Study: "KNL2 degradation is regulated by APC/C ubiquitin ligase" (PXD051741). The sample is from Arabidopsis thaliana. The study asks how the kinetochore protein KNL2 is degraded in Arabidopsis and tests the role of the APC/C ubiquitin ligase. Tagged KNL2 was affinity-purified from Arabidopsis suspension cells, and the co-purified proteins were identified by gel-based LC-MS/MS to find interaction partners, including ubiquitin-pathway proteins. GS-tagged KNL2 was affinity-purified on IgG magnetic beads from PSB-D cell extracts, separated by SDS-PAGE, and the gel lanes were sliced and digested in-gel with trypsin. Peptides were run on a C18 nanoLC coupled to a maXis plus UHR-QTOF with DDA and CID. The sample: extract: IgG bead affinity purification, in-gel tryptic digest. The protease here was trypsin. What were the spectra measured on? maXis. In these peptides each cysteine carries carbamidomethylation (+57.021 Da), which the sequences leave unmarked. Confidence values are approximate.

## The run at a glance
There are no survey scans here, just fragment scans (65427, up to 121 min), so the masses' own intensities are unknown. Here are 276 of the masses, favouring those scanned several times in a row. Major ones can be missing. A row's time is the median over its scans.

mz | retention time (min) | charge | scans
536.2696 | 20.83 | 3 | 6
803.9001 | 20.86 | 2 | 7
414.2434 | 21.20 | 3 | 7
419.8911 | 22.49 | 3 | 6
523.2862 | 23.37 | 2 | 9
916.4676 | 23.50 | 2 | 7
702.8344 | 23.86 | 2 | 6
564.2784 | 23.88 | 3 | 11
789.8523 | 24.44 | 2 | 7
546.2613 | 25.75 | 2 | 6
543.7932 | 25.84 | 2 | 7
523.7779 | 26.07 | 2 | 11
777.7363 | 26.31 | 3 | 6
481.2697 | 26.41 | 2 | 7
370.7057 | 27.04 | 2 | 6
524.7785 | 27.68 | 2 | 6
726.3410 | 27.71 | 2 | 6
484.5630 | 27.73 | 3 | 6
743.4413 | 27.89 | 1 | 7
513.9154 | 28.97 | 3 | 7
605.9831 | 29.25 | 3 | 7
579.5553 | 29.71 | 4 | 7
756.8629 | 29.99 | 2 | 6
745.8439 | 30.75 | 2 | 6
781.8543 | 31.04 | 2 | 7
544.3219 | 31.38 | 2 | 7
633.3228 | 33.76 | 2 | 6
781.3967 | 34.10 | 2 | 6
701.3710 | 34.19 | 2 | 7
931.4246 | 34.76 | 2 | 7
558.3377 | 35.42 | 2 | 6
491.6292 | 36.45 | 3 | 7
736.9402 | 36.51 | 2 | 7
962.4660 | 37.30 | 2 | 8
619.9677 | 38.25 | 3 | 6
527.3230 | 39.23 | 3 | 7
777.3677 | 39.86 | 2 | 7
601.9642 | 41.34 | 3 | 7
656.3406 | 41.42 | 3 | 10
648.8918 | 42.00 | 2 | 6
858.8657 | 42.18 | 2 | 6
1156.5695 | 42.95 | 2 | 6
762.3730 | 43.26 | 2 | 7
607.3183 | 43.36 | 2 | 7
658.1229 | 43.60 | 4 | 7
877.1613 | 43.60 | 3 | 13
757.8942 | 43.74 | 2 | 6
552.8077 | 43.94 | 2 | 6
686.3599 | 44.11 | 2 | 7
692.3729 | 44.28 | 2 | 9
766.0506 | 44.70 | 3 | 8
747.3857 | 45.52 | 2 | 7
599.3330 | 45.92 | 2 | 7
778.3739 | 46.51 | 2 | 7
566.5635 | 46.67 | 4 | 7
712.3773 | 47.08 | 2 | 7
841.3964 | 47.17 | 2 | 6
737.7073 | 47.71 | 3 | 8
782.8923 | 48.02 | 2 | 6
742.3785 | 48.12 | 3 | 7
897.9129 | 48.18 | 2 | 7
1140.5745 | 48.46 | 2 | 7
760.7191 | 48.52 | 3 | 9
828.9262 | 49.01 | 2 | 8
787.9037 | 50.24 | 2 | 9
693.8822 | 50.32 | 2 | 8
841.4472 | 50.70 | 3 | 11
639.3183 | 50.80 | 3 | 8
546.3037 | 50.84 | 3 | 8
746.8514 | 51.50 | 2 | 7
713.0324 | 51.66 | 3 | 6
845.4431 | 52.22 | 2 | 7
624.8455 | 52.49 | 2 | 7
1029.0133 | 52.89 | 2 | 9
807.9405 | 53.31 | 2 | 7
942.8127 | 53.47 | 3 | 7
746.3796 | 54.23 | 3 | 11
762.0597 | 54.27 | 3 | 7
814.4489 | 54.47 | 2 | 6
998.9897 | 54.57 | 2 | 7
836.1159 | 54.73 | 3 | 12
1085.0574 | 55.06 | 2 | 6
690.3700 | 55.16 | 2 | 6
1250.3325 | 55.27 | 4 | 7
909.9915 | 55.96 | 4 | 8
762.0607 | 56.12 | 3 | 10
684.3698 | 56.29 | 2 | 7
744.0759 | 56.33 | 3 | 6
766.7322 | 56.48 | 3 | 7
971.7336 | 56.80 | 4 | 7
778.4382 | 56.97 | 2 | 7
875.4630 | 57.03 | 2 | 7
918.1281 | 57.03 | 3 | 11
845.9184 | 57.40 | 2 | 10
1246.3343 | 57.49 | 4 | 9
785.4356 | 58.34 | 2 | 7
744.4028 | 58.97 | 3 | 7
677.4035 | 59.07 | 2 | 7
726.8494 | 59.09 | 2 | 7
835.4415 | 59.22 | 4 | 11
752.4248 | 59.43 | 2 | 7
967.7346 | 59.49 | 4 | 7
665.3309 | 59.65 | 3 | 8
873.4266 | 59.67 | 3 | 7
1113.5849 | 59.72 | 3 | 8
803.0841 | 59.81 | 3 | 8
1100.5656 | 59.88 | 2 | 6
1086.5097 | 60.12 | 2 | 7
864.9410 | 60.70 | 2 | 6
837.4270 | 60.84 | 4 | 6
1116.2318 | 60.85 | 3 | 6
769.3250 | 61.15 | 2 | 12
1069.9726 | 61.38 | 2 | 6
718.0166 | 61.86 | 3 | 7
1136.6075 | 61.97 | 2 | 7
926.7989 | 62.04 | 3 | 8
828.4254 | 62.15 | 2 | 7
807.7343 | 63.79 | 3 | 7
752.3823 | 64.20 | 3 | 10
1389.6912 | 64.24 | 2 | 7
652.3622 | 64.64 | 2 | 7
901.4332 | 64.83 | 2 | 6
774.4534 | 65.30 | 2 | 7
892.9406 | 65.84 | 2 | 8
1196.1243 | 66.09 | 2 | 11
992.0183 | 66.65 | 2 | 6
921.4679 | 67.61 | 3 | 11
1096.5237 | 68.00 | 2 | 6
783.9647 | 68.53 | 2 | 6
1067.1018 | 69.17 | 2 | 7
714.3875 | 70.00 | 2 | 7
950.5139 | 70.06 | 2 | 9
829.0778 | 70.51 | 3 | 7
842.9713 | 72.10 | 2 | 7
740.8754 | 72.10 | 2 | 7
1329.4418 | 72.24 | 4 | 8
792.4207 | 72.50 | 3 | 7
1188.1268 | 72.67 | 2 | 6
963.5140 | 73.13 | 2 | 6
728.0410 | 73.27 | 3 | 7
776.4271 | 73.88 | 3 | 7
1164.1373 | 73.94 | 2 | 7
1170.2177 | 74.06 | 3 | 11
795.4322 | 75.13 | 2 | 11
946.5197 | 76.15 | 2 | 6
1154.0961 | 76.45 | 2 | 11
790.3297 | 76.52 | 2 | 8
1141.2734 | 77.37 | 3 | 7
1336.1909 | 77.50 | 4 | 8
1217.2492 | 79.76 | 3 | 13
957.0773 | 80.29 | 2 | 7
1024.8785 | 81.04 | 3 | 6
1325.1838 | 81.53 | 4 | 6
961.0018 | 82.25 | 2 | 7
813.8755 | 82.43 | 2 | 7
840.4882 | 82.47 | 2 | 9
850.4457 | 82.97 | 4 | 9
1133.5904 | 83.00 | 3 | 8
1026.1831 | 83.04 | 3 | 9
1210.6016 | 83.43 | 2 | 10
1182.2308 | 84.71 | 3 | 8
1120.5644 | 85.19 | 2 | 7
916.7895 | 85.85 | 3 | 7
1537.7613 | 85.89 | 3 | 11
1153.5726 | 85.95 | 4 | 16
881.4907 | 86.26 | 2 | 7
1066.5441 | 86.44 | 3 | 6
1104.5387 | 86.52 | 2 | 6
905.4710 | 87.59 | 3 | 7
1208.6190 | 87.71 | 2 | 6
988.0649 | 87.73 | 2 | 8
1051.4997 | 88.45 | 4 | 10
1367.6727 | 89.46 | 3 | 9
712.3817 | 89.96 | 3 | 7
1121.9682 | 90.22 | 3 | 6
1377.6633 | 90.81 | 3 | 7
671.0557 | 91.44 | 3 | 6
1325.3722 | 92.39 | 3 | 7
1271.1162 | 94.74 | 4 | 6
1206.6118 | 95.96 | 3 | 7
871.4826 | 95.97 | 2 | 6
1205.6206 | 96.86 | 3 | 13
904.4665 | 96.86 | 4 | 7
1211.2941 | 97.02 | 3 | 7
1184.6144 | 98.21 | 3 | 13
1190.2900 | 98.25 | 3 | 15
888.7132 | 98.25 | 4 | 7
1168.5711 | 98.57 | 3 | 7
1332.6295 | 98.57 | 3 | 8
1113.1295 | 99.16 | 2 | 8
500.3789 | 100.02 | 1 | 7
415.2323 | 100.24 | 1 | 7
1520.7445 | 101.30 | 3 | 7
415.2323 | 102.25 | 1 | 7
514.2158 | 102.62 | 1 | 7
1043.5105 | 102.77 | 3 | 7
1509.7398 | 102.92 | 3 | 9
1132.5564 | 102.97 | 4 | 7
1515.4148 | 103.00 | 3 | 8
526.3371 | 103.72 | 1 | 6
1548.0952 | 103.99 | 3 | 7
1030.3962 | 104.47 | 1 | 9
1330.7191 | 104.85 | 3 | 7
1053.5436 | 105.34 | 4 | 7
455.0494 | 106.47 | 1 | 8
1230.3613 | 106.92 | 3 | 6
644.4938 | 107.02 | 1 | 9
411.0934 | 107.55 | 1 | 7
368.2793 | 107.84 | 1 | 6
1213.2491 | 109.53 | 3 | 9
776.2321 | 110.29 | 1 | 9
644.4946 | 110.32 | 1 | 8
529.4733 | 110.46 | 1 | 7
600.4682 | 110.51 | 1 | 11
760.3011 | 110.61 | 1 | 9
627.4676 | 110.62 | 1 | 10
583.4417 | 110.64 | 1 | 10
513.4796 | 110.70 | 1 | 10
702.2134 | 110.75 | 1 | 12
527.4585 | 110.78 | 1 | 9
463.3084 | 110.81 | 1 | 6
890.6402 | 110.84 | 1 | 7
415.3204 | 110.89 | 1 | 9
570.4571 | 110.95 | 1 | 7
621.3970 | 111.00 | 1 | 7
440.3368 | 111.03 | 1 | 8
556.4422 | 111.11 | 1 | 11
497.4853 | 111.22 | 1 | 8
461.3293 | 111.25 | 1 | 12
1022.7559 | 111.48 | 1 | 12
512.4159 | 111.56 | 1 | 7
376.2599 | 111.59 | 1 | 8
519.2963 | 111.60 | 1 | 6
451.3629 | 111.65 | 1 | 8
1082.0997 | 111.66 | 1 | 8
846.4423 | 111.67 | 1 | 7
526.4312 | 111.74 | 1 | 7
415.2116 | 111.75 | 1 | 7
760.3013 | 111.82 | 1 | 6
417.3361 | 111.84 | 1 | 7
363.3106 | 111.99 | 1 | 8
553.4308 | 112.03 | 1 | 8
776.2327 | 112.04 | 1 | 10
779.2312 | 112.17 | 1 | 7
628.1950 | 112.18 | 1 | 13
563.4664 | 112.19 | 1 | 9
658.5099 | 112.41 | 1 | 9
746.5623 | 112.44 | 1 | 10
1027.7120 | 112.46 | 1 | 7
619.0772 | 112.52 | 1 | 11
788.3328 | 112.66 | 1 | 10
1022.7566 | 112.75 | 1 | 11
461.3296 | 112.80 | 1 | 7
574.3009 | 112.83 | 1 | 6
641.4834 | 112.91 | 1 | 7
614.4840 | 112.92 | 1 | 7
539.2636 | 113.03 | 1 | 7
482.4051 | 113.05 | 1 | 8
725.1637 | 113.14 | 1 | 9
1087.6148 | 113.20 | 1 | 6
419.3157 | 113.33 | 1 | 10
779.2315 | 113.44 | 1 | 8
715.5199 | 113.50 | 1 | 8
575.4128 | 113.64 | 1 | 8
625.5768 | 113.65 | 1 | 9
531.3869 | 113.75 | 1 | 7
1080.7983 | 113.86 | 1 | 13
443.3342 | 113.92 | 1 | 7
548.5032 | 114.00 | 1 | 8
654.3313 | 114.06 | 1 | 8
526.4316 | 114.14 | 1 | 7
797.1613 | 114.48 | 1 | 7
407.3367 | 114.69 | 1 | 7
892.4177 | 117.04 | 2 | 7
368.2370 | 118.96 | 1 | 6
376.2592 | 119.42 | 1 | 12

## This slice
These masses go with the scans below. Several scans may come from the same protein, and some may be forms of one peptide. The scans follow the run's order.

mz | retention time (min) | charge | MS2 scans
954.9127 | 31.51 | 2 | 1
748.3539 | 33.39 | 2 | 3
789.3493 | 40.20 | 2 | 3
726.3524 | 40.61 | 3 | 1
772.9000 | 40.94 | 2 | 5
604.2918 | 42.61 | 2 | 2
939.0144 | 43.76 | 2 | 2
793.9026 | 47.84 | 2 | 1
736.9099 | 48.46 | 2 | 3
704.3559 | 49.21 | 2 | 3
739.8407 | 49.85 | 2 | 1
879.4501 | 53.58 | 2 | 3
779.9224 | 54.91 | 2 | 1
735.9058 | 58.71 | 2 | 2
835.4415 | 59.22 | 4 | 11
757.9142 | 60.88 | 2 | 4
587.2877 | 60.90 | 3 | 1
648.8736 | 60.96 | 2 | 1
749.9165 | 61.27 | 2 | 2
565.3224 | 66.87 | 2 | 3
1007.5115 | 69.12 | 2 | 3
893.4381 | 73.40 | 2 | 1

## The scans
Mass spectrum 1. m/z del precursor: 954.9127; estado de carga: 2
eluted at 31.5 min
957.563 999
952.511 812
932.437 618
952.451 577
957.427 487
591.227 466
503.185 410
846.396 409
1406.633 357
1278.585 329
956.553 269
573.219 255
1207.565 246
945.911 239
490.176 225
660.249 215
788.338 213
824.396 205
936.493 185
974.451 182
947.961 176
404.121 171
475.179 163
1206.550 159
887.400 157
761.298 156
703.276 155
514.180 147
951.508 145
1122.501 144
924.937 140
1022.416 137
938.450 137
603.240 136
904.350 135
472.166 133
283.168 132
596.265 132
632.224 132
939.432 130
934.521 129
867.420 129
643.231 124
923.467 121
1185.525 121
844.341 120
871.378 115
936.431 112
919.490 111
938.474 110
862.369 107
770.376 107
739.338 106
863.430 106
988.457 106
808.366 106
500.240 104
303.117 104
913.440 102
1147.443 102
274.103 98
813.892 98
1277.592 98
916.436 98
Best candidate: DCQVEAGYVVCAGSEHK
Assignment confidence: 0.90
Could also be: none
From: Translation initiation factor eIF2B subunit gamma (At5g19485, Q1G3F7)
Peaks accounted for: 503.185 [b4]; 1406.633 [y13]; 945.911 [p-H2O 2+]; 788.338 [y7]; 404.121 [b3]; 1206.550 [y11]; 887.400 [y8]; 703.276 [b6]; 1022.416 [b9]; 632.224 [b5]; 808.366 [y15-H2O 2+]; 500.240 [y4]; 1277.592 [y12]

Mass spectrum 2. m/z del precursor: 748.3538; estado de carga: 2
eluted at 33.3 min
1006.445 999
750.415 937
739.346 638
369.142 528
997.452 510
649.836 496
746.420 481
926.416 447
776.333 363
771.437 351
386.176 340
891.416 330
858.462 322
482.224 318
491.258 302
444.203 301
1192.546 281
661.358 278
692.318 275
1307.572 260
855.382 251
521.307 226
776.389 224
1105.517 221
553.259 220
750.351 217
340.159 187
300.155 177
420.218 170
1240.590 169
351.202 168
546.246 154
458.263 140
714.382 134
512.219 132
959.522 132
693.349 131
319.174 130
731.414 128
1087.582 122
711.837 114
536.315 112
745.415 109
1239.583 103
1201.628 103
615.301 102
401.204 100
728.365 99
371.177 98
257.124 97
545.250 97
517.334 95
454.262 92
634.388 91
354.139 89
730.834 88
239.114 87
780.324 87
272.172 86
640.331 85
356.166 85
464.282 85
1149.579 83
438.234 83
Best candidate: QQELAAYFTHCK
Assignment confidence: 0.99
Could also be: none
From: Coatomer subunit alpha-2 (At2g21390, Q9SJT9)
Peaks accounted for: 739.346 [p-H2O 2+]; 369.142 [b3-NH3]; 997.452 [y8]; 926.416 [y7]; 482.224 [b4-NH3]; 444.203 [y3]; 692.318 [y5]; 855.382 [y6]; 553.259 [b5-NH3]; 1239.583 [y10]; 257.124 [b2]; 545.250 [y4]; 239.114 [b2-H2O]

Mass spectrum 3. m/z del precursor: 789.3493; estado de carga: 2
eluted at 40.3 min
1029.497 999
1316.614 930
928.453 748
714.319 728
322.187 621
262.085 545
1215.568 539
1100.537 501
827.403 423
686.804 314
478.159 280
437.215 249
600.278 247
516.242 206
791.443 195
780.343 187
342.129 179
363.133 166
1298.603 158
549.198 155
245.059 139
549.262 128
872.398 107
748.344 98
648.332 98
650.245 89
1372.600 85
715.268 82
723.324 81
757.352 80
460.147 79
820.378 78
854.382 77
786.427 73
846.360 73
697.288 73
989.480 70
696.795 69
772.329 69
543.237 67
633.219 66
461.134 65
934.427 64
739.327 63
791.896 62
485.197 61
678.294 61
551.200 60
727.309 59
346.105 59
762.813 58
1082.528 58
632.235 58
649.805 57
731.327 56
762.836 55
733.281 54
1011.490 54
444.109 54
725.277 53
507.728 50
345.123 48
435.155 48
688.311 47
Best candidate: NM[+15.9949]TDATTLNYDFR
Assignment confidence: 0.99
Could also be: none
From: Coatomer subunit alpha-2 (At2g21390, Q9SJT9)
Peaks accounted for: 1029.497 [y8]; 1316.614 [y11]; 928.453 [y7]; 714.319 [y5]; 322.187 [y2]; 262.085 [b2]; 1215.568 [y10]; 1100.537 [y9]; 827.403 [y6]; 478.159 [b4]; 437.215 [y3]; 600.278 [y4]; 780.343 [p-H2O 2+]; 363.133 [b3]; 1298.603 [y11-H2O]; 549.198 [b5]; 245.059 [b2-NH3]; 650.245 [b6]; 723.324 [y12-H2O 2+]; 757.352 [p-CH4SO 2+]; 460.147 [b4-H2O]; 846.360 [b8-H2O]; 697.288 [y5-NH3]; 633.219 [b6-NH3]; 461.134 [b4-NH3]; 485.197 [b5-CH4SO]; 346.105 [b3-NH3]; 1082.528 [y9-H2O]; 632.235 [b6-H2O]; 649.805 [y11-H2O 2+]; 733.281 [b7-H2O]; 1011.490 [y8-H2O]; 345.123 [b3-H2O]; 435.155 [internal M[+15.9949]TDA]

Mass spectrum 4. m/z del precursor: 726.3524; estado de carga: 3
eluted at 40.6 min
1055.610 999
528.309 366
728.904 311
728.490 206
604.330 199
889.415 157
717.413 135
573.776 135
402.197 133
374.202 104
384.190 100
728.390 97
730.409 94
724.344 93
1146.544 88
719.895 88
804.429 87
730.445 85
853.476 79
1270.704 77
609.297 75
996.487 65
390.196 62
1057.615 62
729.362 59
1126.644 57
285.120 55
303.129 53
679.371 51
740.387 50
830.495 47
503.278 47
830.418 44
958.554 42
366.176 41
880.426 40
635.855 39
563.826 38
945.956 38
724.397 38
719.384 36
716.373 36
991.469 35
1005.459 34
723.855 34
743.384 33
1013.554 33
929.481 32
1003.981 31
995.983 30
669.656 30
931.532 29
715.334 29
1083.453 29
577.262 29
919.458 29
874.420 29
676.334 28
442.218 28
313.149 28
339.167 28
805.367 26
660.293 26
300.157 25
Best candidate: LGPPDFHPPTSNSPEENLTK
Assignment confidence: 0.30
Could also be: something unlisted (0.70)
From: Mediator of RNA polymerase II transcription subunit 12 (MED12, H3K2Y6), if the peptide is right
Peaks accounted for: 604.330 [y5]; 573.776 [b11 2+]; 1146.544 [b11]; 609.297 [b6-H2O]; 830.418 [y7]; 1003.981 [y18 2+]

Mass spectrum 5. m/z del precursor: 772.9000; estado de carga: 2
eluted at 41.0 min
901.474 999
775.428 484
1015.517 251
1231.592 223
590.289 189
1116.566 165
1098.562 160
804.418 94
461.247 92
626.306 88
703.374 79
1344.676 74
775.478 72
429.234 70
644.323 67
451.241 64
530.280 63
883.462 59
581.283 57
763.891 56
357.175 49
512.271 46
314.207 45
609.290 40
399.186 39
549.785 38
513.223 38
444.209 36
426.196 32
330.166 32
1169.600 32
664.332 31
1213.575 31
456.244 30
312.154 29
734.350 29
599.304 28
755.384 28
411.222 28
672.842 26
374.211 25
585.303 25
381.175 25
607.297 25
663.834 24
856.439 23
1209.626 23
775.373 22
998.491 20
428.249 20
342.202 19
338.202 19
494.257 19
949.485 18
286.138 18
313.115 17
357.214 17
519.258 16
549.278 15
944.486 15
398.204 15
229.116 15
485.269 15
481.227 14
Best candidate: SLLDTNPTIESQAR
Assignment confidence: 0.99
Could also be: none
From: Coatomer subunit alpha-2 (At2g21390, Q9SJT9)
Peaks accounted for: 901.474 [y8]; 1015.517 [y9]; 1231.592 [y11]; 590.289 [y5]; 1116.566 [y10]; 1098.562 [y10-H2O]; 804.418 [y7]; 461.247 [y4]; 703.374 [y6]; 1344.676 [y12]; 429.234 [b4]; 644.323 [b6]; 451.241 [y8 2+]; 530.280 [b5]; 883.462 [y8-H2O]; 763.891 [p-H2O 2+]; 512.271 [b5-H2O]; 314.207 [b3]; 549.785 [y10-H2O 2+]; 444.209 [internal LDTN]; 330.166 [internal LDT]; 664.332 [y12-NH3 2+]; 1213.575 [y11-H2O]; 312.154 [internal LDT-H2O]; 411.222 [b4-H2O]; 672.842 [y12 2+]; 374.211 [y3]; 607.297 [y11-H2O 2+]; 663.834 [y12-H2O 2+]; 998.491 [y9-NH3]; 342.202 [internal LLD]; 229.116 [internal LD]

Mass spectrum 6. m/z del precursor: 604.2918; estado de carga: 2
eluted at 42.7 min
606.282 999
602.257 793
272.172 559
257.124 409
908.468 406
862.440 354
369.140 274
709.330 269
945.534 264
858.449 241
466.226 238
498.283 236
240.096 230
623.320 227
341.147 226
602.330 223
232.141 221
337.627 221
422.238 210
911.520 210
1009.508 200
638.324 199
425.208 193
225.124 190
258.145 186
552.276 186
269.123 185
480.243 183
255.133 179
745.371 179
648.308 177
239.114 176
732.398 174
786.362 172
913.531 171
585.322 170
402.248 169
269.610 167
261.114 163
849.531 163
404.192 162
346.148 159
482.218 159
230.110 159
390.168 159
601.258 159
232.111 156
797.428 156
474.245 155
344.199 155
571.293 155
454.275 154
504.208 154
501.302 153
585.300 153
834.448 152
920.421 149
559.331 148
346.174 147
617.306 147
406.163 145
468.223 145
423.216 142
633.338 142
Best candidate: unidentified

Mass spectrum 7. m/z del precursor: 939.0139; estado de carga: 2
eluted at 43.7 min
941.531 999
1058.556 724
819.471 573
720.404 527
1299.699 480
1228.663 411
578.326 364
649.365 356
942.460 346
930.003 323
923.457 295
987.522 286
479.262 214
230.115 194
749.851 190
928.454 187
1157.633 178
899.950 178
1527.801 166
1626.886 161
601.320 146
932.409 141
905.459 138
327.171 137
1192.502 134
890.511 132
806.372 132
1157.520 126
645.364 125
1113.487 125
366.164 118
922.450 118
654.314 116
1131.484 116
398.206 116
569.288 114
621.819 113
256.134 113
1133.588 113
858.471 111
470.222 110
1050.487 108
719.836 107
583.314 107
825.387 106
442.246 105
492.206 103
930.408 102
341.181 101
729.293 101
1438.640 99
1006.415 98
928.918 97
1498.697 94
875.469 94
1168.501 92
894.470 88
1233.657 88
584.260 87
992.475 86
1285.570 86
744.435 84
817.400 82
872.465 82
Best candidate: LHVEVAAVAENVGTAGALR
Assignment confidence: 0.99
Could also be: none
From: Translation initiation factor eIF2B subunit gamma (At5g19485, Q1G3F7)
Peaks accounted for: 1058.556 [y11]; 819.471 [b8]; 720.404 [b7]; 1299.699 [y14]; 1228.663 [y13]; 578.326 [b5]; 649.365 [b6]; 930.003 [p-H2O 2+]; 987.522 [y10]; 479.262 [b4]; 230.115 [internal GTA]; 1157.633 [y12]; 1527.801 [y16]; 1626.886 [y17]; 890.511 [b9]; 645.364 [y7]; 1133.588 [b11]; 858.471 [y9]; 744.435 [y8]

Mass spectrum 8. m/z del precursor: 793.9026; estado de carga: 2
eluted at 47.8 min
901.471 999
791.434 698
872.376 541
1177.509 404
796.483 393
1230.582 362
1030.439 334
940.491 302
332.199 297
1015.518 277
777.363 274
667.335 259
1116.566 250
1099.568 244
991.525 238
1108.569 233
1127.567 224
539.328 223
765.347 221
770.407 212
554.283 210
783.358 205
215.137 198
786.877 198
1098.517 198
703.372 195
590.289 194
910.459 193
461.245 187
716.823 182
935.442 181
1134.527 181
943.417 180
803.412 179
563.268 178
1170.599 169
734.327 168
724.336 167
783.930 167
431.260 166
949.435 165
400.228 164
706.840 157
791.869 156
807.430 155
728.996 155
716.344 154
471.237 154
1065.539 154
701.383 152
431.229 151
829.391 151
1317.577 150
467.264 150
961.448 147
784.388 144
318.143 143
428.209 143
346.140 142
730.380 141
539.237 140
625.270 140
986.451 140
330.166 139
Best candidate: [+42.0106]-SLLDTNPTIESQAR
Assignment confidence: 0.35
Could also be: something unlisted (0.65)
From: Coatomer subunit alpha-2 (At2g21390, Q9SJT9), if the peptide is right
Peaks accounted for: 901.471 [y8]; 1015.518 [y9]; 1116.566 [y10]; 554.283 [b5-H2O]; 215.137 [a2]; 703.372 [y6]; 590.289 [y5]; 461.245 [y4]; 471.237 [b4]; 330.166 [internal LDT]

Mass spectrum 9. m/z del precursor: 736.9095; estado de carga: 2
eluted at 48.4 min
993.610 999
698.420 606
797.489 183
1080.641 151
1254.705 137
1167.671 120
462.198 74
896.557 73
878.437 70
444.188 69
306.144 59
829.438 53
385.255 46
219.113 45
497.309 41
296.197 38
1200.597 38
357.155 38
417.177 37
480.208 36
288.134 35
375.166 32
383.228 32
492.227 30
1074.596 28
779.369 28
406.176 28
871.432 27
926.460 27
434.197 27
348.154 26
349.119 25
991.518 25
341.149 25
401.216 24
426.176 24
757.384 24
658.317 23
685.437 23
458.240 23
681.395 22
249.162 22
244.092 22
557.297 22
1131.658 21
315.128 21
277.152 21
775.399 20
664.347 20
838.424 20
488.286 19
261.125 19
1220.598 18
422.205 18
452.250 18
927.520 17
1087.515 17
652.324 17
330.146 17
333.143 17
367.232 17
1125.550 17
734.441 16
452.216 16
Best candidate: AFSSSPVVPLAIER
Assignment confidence: 0.99
Could also be: none
From: Coatomer subunit alpha-2 (At2g21390, Q9SJT9)
Peaks accounted for: 993.610 [y9]; 698.420 [y6]; 797.489 [y7]; 1080.641 [y10]; 1254.705 [y12]; 1167.671 [y11]; 462.198 [b5-H2O]; 896.557 [y8]; 306.144 [b3]; 219.113 [b2]; 497.309 [y9 2+]; 296.197 [internal PVV]; 480.208 [b5]; 288.134 [b3-H2O]; 375.166 [b4-H2O]; 383.228 [internal SPVV]; 757.384 [b8-H2O]; 658.317 [b7-H2O]; 681.395 [y6-NH3]; 775.399 [b8]; 488.286 [y4]; 452.216 [a5]
Probably co-isolated: LGEHNIDVLEGNEQFINAAK [z=3] - 779.369 [b7]; 878.437 [b8]; 991.518 [b9]; 1220.598 [y11]

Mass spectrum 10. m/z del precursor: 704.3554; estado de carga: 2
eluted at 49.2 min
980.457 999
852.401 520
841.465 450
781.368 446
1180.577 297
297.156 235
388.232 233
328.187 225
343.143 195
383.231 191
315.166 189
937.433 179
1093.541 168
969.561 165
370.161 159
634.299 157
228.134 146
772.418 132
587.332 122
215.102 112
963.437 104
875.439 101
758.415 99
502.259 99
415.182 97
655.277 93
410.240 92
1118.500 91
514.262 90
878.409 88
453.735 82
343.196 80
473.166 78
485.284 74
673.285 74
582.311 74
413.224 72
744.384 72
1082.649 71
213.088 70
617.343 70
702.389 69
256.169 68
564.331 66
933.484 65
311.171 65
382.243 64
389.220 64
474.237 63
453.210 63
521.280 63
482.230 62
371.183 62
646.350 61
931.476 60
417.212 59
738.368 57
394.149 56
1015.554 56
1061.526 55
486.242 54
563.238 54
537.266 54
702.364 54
Best candidate: LNSIQAFMDVNR
Assignment confidence: 0.99
Could also be: none
From: Translation initiation factor eIF2B subunit gamma (At5g19485, Q1G3F7)
Peaks accounted for: 980.457 [y8]; 852.401 [y7]; 781.368 [y6]; 1180.577 [y10]; 297.156 [b3-H2O]; 388.232 [y3]; 315.166 [b3]; 1093.541 [y9]; 634.299 [y5]; 228.134 [b2]; 215.102 [internal DV]; 963.437 [y8-NH3]; 410.240 [b4-H2O]

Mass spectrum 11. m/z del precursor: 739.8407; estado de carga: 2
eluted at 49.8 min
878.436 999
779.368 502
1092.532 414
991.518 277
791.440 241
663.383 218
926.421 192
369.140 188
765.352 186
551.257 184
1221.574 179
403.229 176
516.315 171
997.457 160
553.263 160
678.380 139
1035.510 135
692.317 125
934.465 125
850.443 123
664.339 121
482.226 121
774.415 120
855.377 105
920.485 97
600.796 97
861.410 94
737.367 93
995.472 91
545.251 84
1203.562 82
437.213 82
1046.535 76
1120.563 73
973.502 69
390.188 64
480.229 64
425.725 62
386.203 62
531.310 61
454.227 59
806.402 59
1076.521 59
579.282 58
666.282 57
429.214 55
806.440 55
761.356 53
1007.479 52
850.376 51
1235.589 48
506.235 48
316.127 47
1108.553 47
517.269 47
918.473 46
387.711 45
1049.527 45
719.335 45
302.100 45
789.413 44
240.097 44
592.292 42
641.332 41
Relative to scan 2, this peptide measures about 17.03 Da lighter. Recurring here: scan 2's y4, y5, y6, y7 and y8. Moved by the same mass: scan 2's b2 to 240.097.
Best candidate: [-17.0265]-QQELAAYFTHCK
Assignment confidence: 0.99
Could also be: none
From: Coatomer subunit alpha-2 (At2g21390, Q9SJT9)
Peaks accounted for: 1092.532 [y9-H2O]; 926.421 [y7]; 369.140 [b3]; 1221.574 [y10-H2O]; 997.457 [y8]; 553.263 [b5]; 692.317 [y5]; 482.226 [b4]; 855.377 [y6]; 545.251 [y4]; 454.227 [a4]; 240.097 [b2]

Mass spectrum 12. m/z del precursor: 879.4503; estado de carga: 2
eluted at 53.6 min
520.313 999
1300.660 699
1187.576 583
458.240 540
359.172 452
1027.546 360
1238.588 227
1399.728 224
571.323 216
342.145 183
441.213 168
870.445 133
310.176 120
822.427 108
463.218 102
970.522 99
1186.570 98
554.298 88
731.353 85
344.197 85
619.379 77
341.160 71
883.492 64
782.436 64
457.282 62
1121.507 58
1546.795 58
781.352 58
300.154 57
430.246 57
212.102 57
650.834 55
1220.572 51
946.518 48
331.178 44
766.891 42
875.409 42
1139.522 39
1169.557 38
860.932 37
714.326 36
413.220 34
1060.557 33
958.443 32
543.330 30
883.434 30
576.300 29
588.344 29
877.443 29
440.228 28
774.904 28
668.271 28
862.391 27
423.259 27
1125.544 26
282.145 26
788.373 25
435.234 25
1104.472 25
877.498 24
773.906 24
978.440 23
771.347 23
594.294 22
Best candidate: NPFVICGSTYVPIYK
Assignment confidence: 0.99
Could also be: none
From: Coatomer subunit alpha-2 (At2g21390, Q9SJT9)
Peaks accounted for: 520.313 [y4]; 1300.660 [y11]; 1187.576 [y10]; 458.240 [b4]; 359.172 [b3]; 1027.546 [y9]; 1238.588 [b11]; 1399.728 [y12]; 571.323 [b5]; 342.145 [b3-NH3]; 441.213 [b4-NH3]; 870.445 [p-H2O 2+]; 310.176 [y2]; 822.427 [y14 2+]; 970.522 [y8]; 554.298 [b5-NH3]; 731.353 [b6]; 344.197 [internal PFV]; 619.379 [y5]; 341.160 [b3-H2O]; 883.492 [y7]; 457.282 [internal PFVI]; 1121.507 [b10-H2O]; 1546.795 [y13]; 430.246 [a4]; 212.102 [b2]; 650.834 [y11 2+]; 1220.572 [b11-H2O]; 331.178 [a3]; 875.409 [b8]; 1139.522 [b10]; 1169.557 [y10-H2O]; 714.326 [b6-NH3]; 958.443 [b9-H2O]; 543.330 [a5]; 440.228 [b4-H2O]; 423.259 [y3]; 788.373 [b7]; 773.906 [y13 2+]; 771.347 [b7-NH3]; 594.294 [y10 2+]

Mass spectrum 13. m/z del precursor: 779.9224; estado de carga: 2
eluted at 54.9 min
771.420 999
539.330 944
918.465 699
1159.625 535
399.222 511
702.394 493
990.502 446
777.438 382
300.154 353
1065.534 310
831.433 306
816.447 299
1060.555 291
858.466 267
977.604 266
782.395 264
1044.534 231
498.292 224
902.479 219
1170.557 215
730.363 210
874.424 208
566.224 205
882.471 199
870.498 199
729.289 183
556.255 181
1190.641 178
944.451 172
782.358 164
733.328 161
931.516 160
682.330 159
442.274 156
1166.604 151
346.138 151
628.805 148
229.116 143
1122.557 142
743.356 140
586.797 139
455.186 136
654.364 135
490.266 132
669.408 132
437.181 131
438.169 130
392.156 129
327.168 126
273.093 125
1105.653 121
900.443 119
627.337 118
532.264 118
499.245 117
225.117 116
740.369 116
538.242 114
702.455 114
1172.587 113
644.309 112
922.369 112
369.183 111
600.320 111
Best candidate: no reliable match

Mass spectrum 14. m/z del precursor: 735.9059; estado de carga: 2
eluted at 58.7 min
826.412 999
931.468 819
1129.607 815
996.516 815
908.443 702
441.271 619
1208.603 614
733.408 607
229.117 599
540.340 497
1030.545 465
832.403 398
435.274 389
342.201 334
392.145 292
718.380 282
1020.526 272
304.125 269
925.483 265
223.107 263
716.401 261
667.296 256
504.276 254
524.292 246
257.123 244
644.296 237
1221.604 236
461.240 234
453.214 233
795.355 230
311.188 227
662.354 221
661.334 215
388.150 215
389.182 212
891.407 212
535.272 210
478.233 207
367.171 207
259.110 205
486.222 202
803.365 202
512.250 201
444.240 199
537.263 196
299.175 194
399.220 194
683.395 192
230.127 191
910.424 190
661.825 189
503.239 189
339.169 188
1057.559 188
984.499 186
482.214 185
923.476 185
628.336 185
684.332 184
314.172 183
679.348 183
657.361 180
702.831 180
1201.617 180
Best candidate: DLIVVVEGEDAALK
Assignment confidence: 0.90
Could also be: none
From: Translation initiation factor eIF2B subunit gamma (At5g19485, Q1G3F7)
Peaks accounted for: 931.468 [y9]; 1129.607 [y11]; 441.271 [b4]; 229.117 [b2]; 540.340 [b5]; 1030.545 [y10]; 832.403 [y8]; 342.201 [b3]; 628.336 [y6-H2O]

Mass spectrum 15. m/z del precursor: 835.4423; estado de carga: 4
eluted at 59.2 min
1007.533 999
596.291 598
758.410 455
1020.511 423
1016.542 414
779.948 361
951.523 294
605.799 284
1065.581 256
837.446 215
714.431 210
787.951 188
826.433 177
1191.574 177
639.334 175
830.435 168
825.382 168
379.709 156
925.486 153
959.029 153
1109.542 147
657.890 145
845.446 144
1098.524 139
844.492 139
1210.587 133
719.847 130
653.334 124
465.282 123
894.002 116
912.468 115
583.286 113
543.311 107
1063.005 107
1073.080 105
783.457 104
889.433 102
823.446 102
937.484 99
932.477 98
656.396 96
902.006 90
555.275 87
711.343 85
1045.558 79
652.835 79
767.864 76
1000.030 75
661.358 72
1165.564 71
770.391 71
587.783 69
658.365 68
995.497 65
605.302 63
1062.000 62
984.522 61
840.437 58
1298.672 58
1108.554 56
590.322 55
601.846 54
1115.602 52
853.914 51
Best candidate: unidentified

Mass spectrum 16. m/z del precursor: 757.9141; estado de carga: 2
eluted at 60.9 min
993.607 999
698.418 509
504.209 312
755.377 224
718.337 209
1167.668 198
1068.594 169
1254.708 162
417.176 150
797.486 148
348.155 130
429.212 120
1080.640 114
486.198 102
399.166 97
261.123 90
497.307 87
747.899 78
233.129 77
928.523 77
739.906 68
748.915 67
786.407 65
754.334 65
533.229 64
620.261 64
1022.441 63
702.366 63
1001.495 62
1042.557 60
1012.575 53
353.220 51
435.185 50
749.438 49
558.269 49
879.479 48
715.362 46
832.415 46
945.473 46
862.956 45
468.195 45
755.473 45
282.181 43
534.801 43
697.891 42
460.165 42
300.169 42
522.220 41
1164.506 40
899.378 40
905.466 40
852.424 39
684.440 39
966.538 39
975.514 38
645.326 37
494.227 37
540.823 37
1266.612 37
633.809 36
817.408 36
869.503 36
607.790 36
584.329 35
Best candidate: [+42.0106]-AFSSSPVVPLAIER
Assignment confidence: 0.40
Could also be: something unlisted (0.60)
From: Coatomer subunit alpha-2 (At2g21390, Q9SJT9), if the peptide is right
Peaks accounted for: 993.607 [y9]; 698.418 [y6]; 504.209 [b5-H2O]; 718.337 [b7]; 1167.668 [y11]; 1254.708 [y12]; 417.176 [b4-H2O]; 797.486 [y7]; 348.155 [b3]; 1080.640 [y10]; 261.123 [b2]; 497.307 [y9 2+]; 233.129 [a2]; 748.915 [p-H2O 2+]; 435.185 [b4]; 282.181 [internal PLA]; 522.220 [b5]; 494.227 [a5]; 540.823 [y10 2+]; 817.408 [b8]

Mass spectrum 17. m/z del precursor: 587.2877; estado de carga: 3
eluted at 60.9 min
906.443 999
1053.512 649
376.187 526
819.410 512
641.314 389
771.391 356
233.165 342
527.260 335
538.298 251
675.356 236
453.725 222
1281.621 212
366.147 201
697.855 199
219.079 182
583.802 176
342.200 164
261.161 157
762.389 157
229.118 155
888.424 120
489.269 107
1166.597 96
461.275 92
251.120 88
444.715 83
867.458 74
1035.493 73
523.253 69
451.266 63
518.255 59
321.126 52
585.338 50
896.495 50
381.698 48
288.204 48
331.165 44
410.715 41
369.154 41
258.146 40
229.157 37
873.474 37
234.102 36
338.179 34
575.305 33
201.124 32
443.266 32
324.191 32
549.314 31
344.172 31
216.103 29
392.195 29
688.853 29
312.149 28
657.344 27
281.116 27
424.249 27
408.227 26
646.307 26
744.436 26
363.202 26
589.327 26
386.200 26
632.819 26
Best candidate: SMFLDLFSGSHSYLR
Assignment confidence: 0.99
Could also be: none
From: Coatomer subunit alpha-2 (At2g21390, Q9SJT9)
Peaks accounted for: 906.443 [y8]; 1053.512 [y9]; 376.187 [internal FLD]; 819.410 [y7]; 641.314 [y11 2+]; 771.391 [y13 2+]; 233.165 [internal FL-CO]; 527.260 [y9 2+]; 538.298 [y4]; 675.356 [y5]; 453.725 [y8 2+]; 1281.621 [y11]; 366.147 [b3]; 697.855 [y12 2+]; 219.079 [b2]; 583.802 [y10 2+]; 342.200 [internal LDL]; 261.161 [internal FL]; 762.389 [y6]; 229.118 [internal LD]; 888.424 [y8-H2O]; 489.269 [internal FLDL]; 1166.597 [y10]; 444.715 [y8-H2O 2+]; 1035.493 [y9-H2O]; 451.266 [y3]; 518.255 [y9-H2O 2+]; 381.698 [y6 2+]; 288.204 [y2]; 369.154 [internal SGSH]; 338.179 [y5 2+]; 201.124 [internal LD-CO]; 688.853 [y12-H2O 2+]; 657.344 [y5-H2O]

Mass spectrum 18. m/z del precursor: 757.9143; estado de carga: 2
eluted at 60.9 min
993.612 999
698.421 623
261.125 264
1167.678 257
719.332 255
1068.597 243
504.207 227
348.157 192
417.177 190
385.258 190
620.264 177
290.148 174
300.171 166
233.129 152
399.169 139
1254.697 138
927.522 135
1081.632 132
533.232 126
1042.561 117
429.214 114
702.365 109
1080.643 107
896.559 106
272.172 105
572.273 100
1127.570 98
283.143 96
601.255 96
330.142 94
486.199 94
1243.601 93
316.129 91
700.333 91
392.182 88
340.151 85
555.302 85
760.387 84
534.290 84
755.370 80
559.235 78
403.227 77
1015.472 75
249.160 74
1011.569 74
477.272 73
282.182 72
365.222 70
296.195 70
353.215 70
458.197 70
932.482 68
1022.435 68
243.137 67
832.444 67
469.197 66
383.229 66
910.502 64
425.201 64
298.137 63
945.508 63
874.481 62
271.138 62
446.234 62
Best candidate: [+42.0106]-AFSSSPVVPLAIER
Assignment confidence: 0.35
Could also be: something unlisted (0.65)
From: Coatomer subunit alpha-2 (At2g21390, Q9SJT9), if the peptide is right
Peaks accounted for: 993.612 [y9]; 698.421 [y6]; 261.125 [b2]; 1167.678 [y11]; 504.207 [b5-H2O]; 348.157 [b3]; 417.177 [b4-H2O]; 233.129 [a2]; 1254.697 [y12]; 1080.643 [y10]; 896.559 [y8]; 330.142 [b3-H2O]; 700.333 [b7-H2O]; 282.182 [internal PLA]; 243.137 [internal IE]; 383.229 [internal SPVV]

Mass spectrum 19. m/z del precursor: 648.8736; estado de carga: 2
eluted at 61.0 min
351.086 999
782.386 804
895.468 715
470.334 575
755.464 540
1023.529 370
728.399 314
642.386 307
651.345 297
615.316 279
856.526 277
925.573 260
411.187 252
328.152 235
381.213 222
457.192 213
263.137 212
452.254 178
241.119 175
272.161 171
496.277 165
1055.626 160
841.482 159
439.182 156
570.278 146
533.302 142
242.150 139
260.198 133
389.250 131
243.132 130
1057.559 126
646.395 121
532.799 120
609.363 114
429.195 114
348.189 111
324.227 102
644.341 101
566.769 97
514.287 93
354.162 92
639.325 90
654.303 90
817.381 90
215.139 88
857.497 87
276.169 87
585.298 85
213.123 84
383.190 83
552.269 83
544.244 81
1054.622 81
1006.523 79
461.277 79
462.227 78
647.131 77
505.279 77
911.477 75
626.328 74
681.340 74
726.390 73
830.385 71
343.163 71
Best candidate: ELEGLLGDPLLK
Assignment confidence: 0.99
Could also be: none
From: Ferredoxin-dependent glutamate synthase 2, chloroplastic (GLU2, Q9T0P4)
Peaks accounted for: 470.334 [y4]; 755.464 [y7]; 642.386 [y6]; 925.573 [y9]; 411.187 [b4-H2O]; 260.198 [y2]; 243.132 [b2]; 429.195 [b4]; 324.227 [internal PLL]; 354.162 [b3-H2O]; 215.139 [a2]; 383.190 [internal LGDP]; 1054.622 [y10]
Probably co-isolated: SALQIMFDTLR [z=2] - 272.161 [b3]; 389.250 [y3]; 644.341 [b6]; 651.345 [y5]; 782.386 [y6]; 895.468 [y7]; 1023.529 [y8]

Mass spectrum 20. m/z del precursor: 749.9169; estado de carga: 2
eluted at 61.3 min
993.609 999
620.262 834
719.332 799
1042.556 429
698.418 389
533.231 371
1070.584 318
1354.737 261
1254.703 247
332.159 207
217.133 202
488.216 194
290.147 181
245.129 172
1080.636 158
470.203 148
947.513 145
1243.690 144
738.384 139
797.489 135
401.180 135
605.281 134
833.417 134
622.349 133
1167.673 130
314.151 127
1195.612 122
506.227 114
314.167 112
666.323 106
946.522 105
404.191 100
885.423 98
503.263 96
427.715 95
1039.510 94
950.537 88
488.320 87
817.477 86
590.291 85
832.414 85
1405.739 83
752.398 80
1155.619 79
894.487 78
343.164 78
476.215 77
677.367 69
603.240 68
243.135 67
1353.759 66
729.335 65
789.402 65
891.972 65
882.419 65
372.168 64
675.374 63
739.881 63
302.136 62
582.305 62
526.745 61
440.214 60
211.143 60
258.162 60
Best candidate: [+26.0157]-AFSSSPVVPLAIER
Assignment confidence: 0.35
Could also be: something unlisted (0.65)
From: Coatomer subunit alpha-2 (At2g21390, Q9SJT9), if the peptide is right
Peaks accounted for: 993.609 [y9]; 698.418 [y6]; 1254.703 [y12]; 332.159 [b3]; 217.133 [a2]; 488.216 [b5-H2O]; 245.129 [b2]; 1080.636 [y10]; 797.489 [y7]; 401.180 [b4-H2O]; 1167.673 [y11]; 314.151 [b3-H2O]; 506.227 [b5]

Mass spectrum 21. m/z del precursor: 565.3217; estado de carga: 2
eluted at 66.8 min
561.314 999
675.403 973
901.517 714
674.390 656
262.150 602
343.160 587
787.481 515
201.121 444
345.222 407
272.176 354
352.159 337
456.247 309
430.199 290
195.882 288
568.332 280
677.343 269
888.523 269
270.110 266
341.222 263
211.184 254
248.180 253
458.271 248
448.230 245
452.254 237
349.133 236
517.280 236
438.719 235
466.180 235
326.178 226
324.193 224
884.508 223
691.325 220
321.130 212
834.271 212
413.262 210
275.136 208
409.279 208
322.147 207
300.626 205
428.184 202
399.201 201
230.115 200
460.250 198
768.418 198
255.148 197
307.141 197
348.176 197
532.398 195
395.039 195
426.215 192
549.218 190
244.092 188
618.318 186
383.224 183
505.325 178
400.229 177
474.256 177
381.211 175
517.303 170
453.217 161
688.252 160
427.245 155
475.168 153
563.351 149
Best candidate: DLNLLLWSR
Assignment confidence: 0.99
Could also be: none
From: Small ribosomal subunit protein uS4m (RPS4, Q31708)
Peaks accounted for: 561.314 [y4]; 901.517 [y7]; 674.390 [y5]; 262.150 [y2]; 343.160 [b3]; 787.481 [y6]; 201.121 [a2]; 456.247 [b4]; 448.230 [y3]; 884.508 [y7-NH3]

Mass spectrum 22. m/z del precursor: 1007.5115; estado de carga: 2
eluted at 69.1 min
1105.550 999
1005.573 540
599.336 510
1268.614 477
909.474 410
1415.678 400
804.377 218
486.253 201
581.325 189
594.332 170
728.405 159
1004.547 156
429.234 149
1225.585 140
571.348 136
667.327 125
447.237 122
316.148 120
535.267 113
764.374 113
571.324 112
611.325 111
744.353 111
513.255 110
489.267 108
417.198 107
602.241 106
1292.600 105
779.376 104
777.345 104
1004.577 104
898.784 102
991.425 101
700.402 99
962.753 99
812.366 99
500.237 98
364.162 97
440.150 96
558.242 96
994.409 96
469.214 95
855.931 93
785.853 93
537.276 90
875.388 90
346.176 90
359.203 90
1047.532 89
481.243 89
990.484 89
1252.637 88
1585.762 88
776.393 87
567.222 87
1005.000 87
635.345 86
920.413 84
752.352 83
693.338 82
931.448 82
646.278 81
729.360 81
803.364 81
Best candidate: SEVLGLFYPDLQNDLYK
Assignment confidence: 0.90
Could also be: none
From: Ferredoxin-dependent glutamate synthase 2, chloroplastic (GLU2, Q9T0P4)
Peaks accounted for: 1105.550 [y9]; 599.336 [b6]; 1268.614 [y10]; 909.474 [b8]; 1415.678 [y11]; 486.253 [b5]; 581.325 [b6-H2O]; 728.405 [b7-H2O]; 429.234 [b4]; 316.148 [b3]; 481.243 [internal GLFY]; 990.484 [y8-H2O]; 1585.762 [y13]

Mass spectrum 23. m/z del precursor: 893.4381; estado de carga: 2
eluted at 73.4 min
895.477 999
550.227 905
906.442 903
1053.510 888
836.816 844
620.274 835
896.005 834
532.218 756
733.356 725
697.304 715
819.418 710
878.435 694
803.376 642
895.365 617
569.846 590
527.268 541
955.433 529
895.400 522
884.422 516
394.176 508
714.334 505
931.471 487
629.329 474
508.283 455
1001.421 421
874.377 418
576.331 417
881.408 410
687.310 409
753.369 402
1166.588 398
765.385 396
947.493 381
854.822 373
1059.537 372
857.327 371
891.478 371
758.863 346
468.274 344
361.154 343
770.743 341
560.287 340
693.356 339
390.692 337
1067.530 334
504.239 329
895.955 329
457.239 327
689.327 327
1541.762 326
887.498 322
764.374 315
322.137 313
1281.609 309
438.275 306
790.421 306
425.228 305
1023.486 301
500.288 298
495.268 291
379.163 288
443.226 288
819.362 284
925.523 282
Best candidate: unassigned

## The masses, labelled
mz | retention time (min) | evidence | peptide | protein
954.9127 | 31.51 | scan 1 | DCQVEAGYVVCAGSEHK | Translation initiation factor eIF2B subunit gamma (Q1G3F7)
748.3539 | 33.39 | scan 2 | QQELAAYFTHCK | At2g21390
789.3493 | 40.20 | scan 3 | NM[+15.9949]TDATTLNYDFR | At2g21390
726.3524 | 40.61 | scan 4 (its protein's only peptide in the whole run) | LGPPDFHPPTSNSPEENLTK (only a guess) | MED12, if the peptide is right (rests on one peptide)
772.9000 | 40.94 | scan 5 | SLLDTNPTIESQAR | At2g21390
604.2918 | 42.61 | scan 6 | unknown | -
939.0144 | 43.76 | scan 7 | LHVEVAAVAENVGTAGALR | Translation initiation factor eIF2B subunit gamma (Q1G3F7)
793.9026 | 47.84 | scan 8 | [+42.0106]-SLLDTNPTIESQAR (only a guess) | At2g21390, if the peptide is right
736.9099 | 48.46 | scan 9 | AFSSSPVVPLAIER | At2g21390
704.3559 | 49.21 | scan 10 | LNSIQAFMDVNR | Translation initiation factor eIF2B subunit gamma (Q1G3F7)
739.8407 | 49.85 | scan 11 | [-17.0265]-QQELAAYFTHCK | At2g21390
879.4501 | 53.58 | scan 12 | NPFVICGSTYVPIYK | At2g21390
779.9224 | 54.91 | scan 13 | unknown | -
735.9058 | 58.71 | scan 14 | DLIVVVEGEDAALK | Translation initiation factor eIF2B subunit gamma (Q1G3F7)
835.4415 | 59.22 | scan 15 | unknown | -
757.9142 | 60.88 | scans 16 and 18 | [+42.0106]-AFSSSPVVPLAIER (only a guess) | At2g21390, if the peptide is right
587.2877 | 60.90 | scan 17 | SMFLDLFSGSHSYLR | At2g21390
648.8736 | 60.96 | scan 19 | ELEGLLGDPLLK | GLU2
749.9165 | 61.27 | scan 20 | [+26.0157]-AFSSSPVVPLAIER (only a guess) | At2g21390, if the peptide is right
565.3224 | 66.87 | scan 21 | DLNLLLWSR | RPS4
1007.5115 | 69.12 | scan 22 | SEVLGLFYPDLQNDLYK | GLU2
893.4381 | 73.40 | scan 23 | unknown | -

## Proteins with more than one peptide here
- Scans 1, 7, 10 and 14: 4 peptides of Translation initiation factor eIF2B subunit gamma (At5g19485, Q1G3F7). These scans cover residues 51-64, 77-95, 318-329 and 433-449 of its 456 residues.
- Scans 2, 3, 5, 9, 11, 12 and 17: 6 peptides of Coatomer subunit alpha-2 (At2g21390, Q9SJT9). These scans cover residues 952-980, 1077-1088, 1120-1133 and 1145-1172 of its 1218 residues. Scans 8, 16, 18 and 20 may belong here too.
- Scans 19 and 22: 2 peptides of Ferredoxin-dependent glutamate synthase 2, chloroplastic (GLU2, Q9T0P4). These scans cover residues 293-309 and 661-672 of its 1629 residues.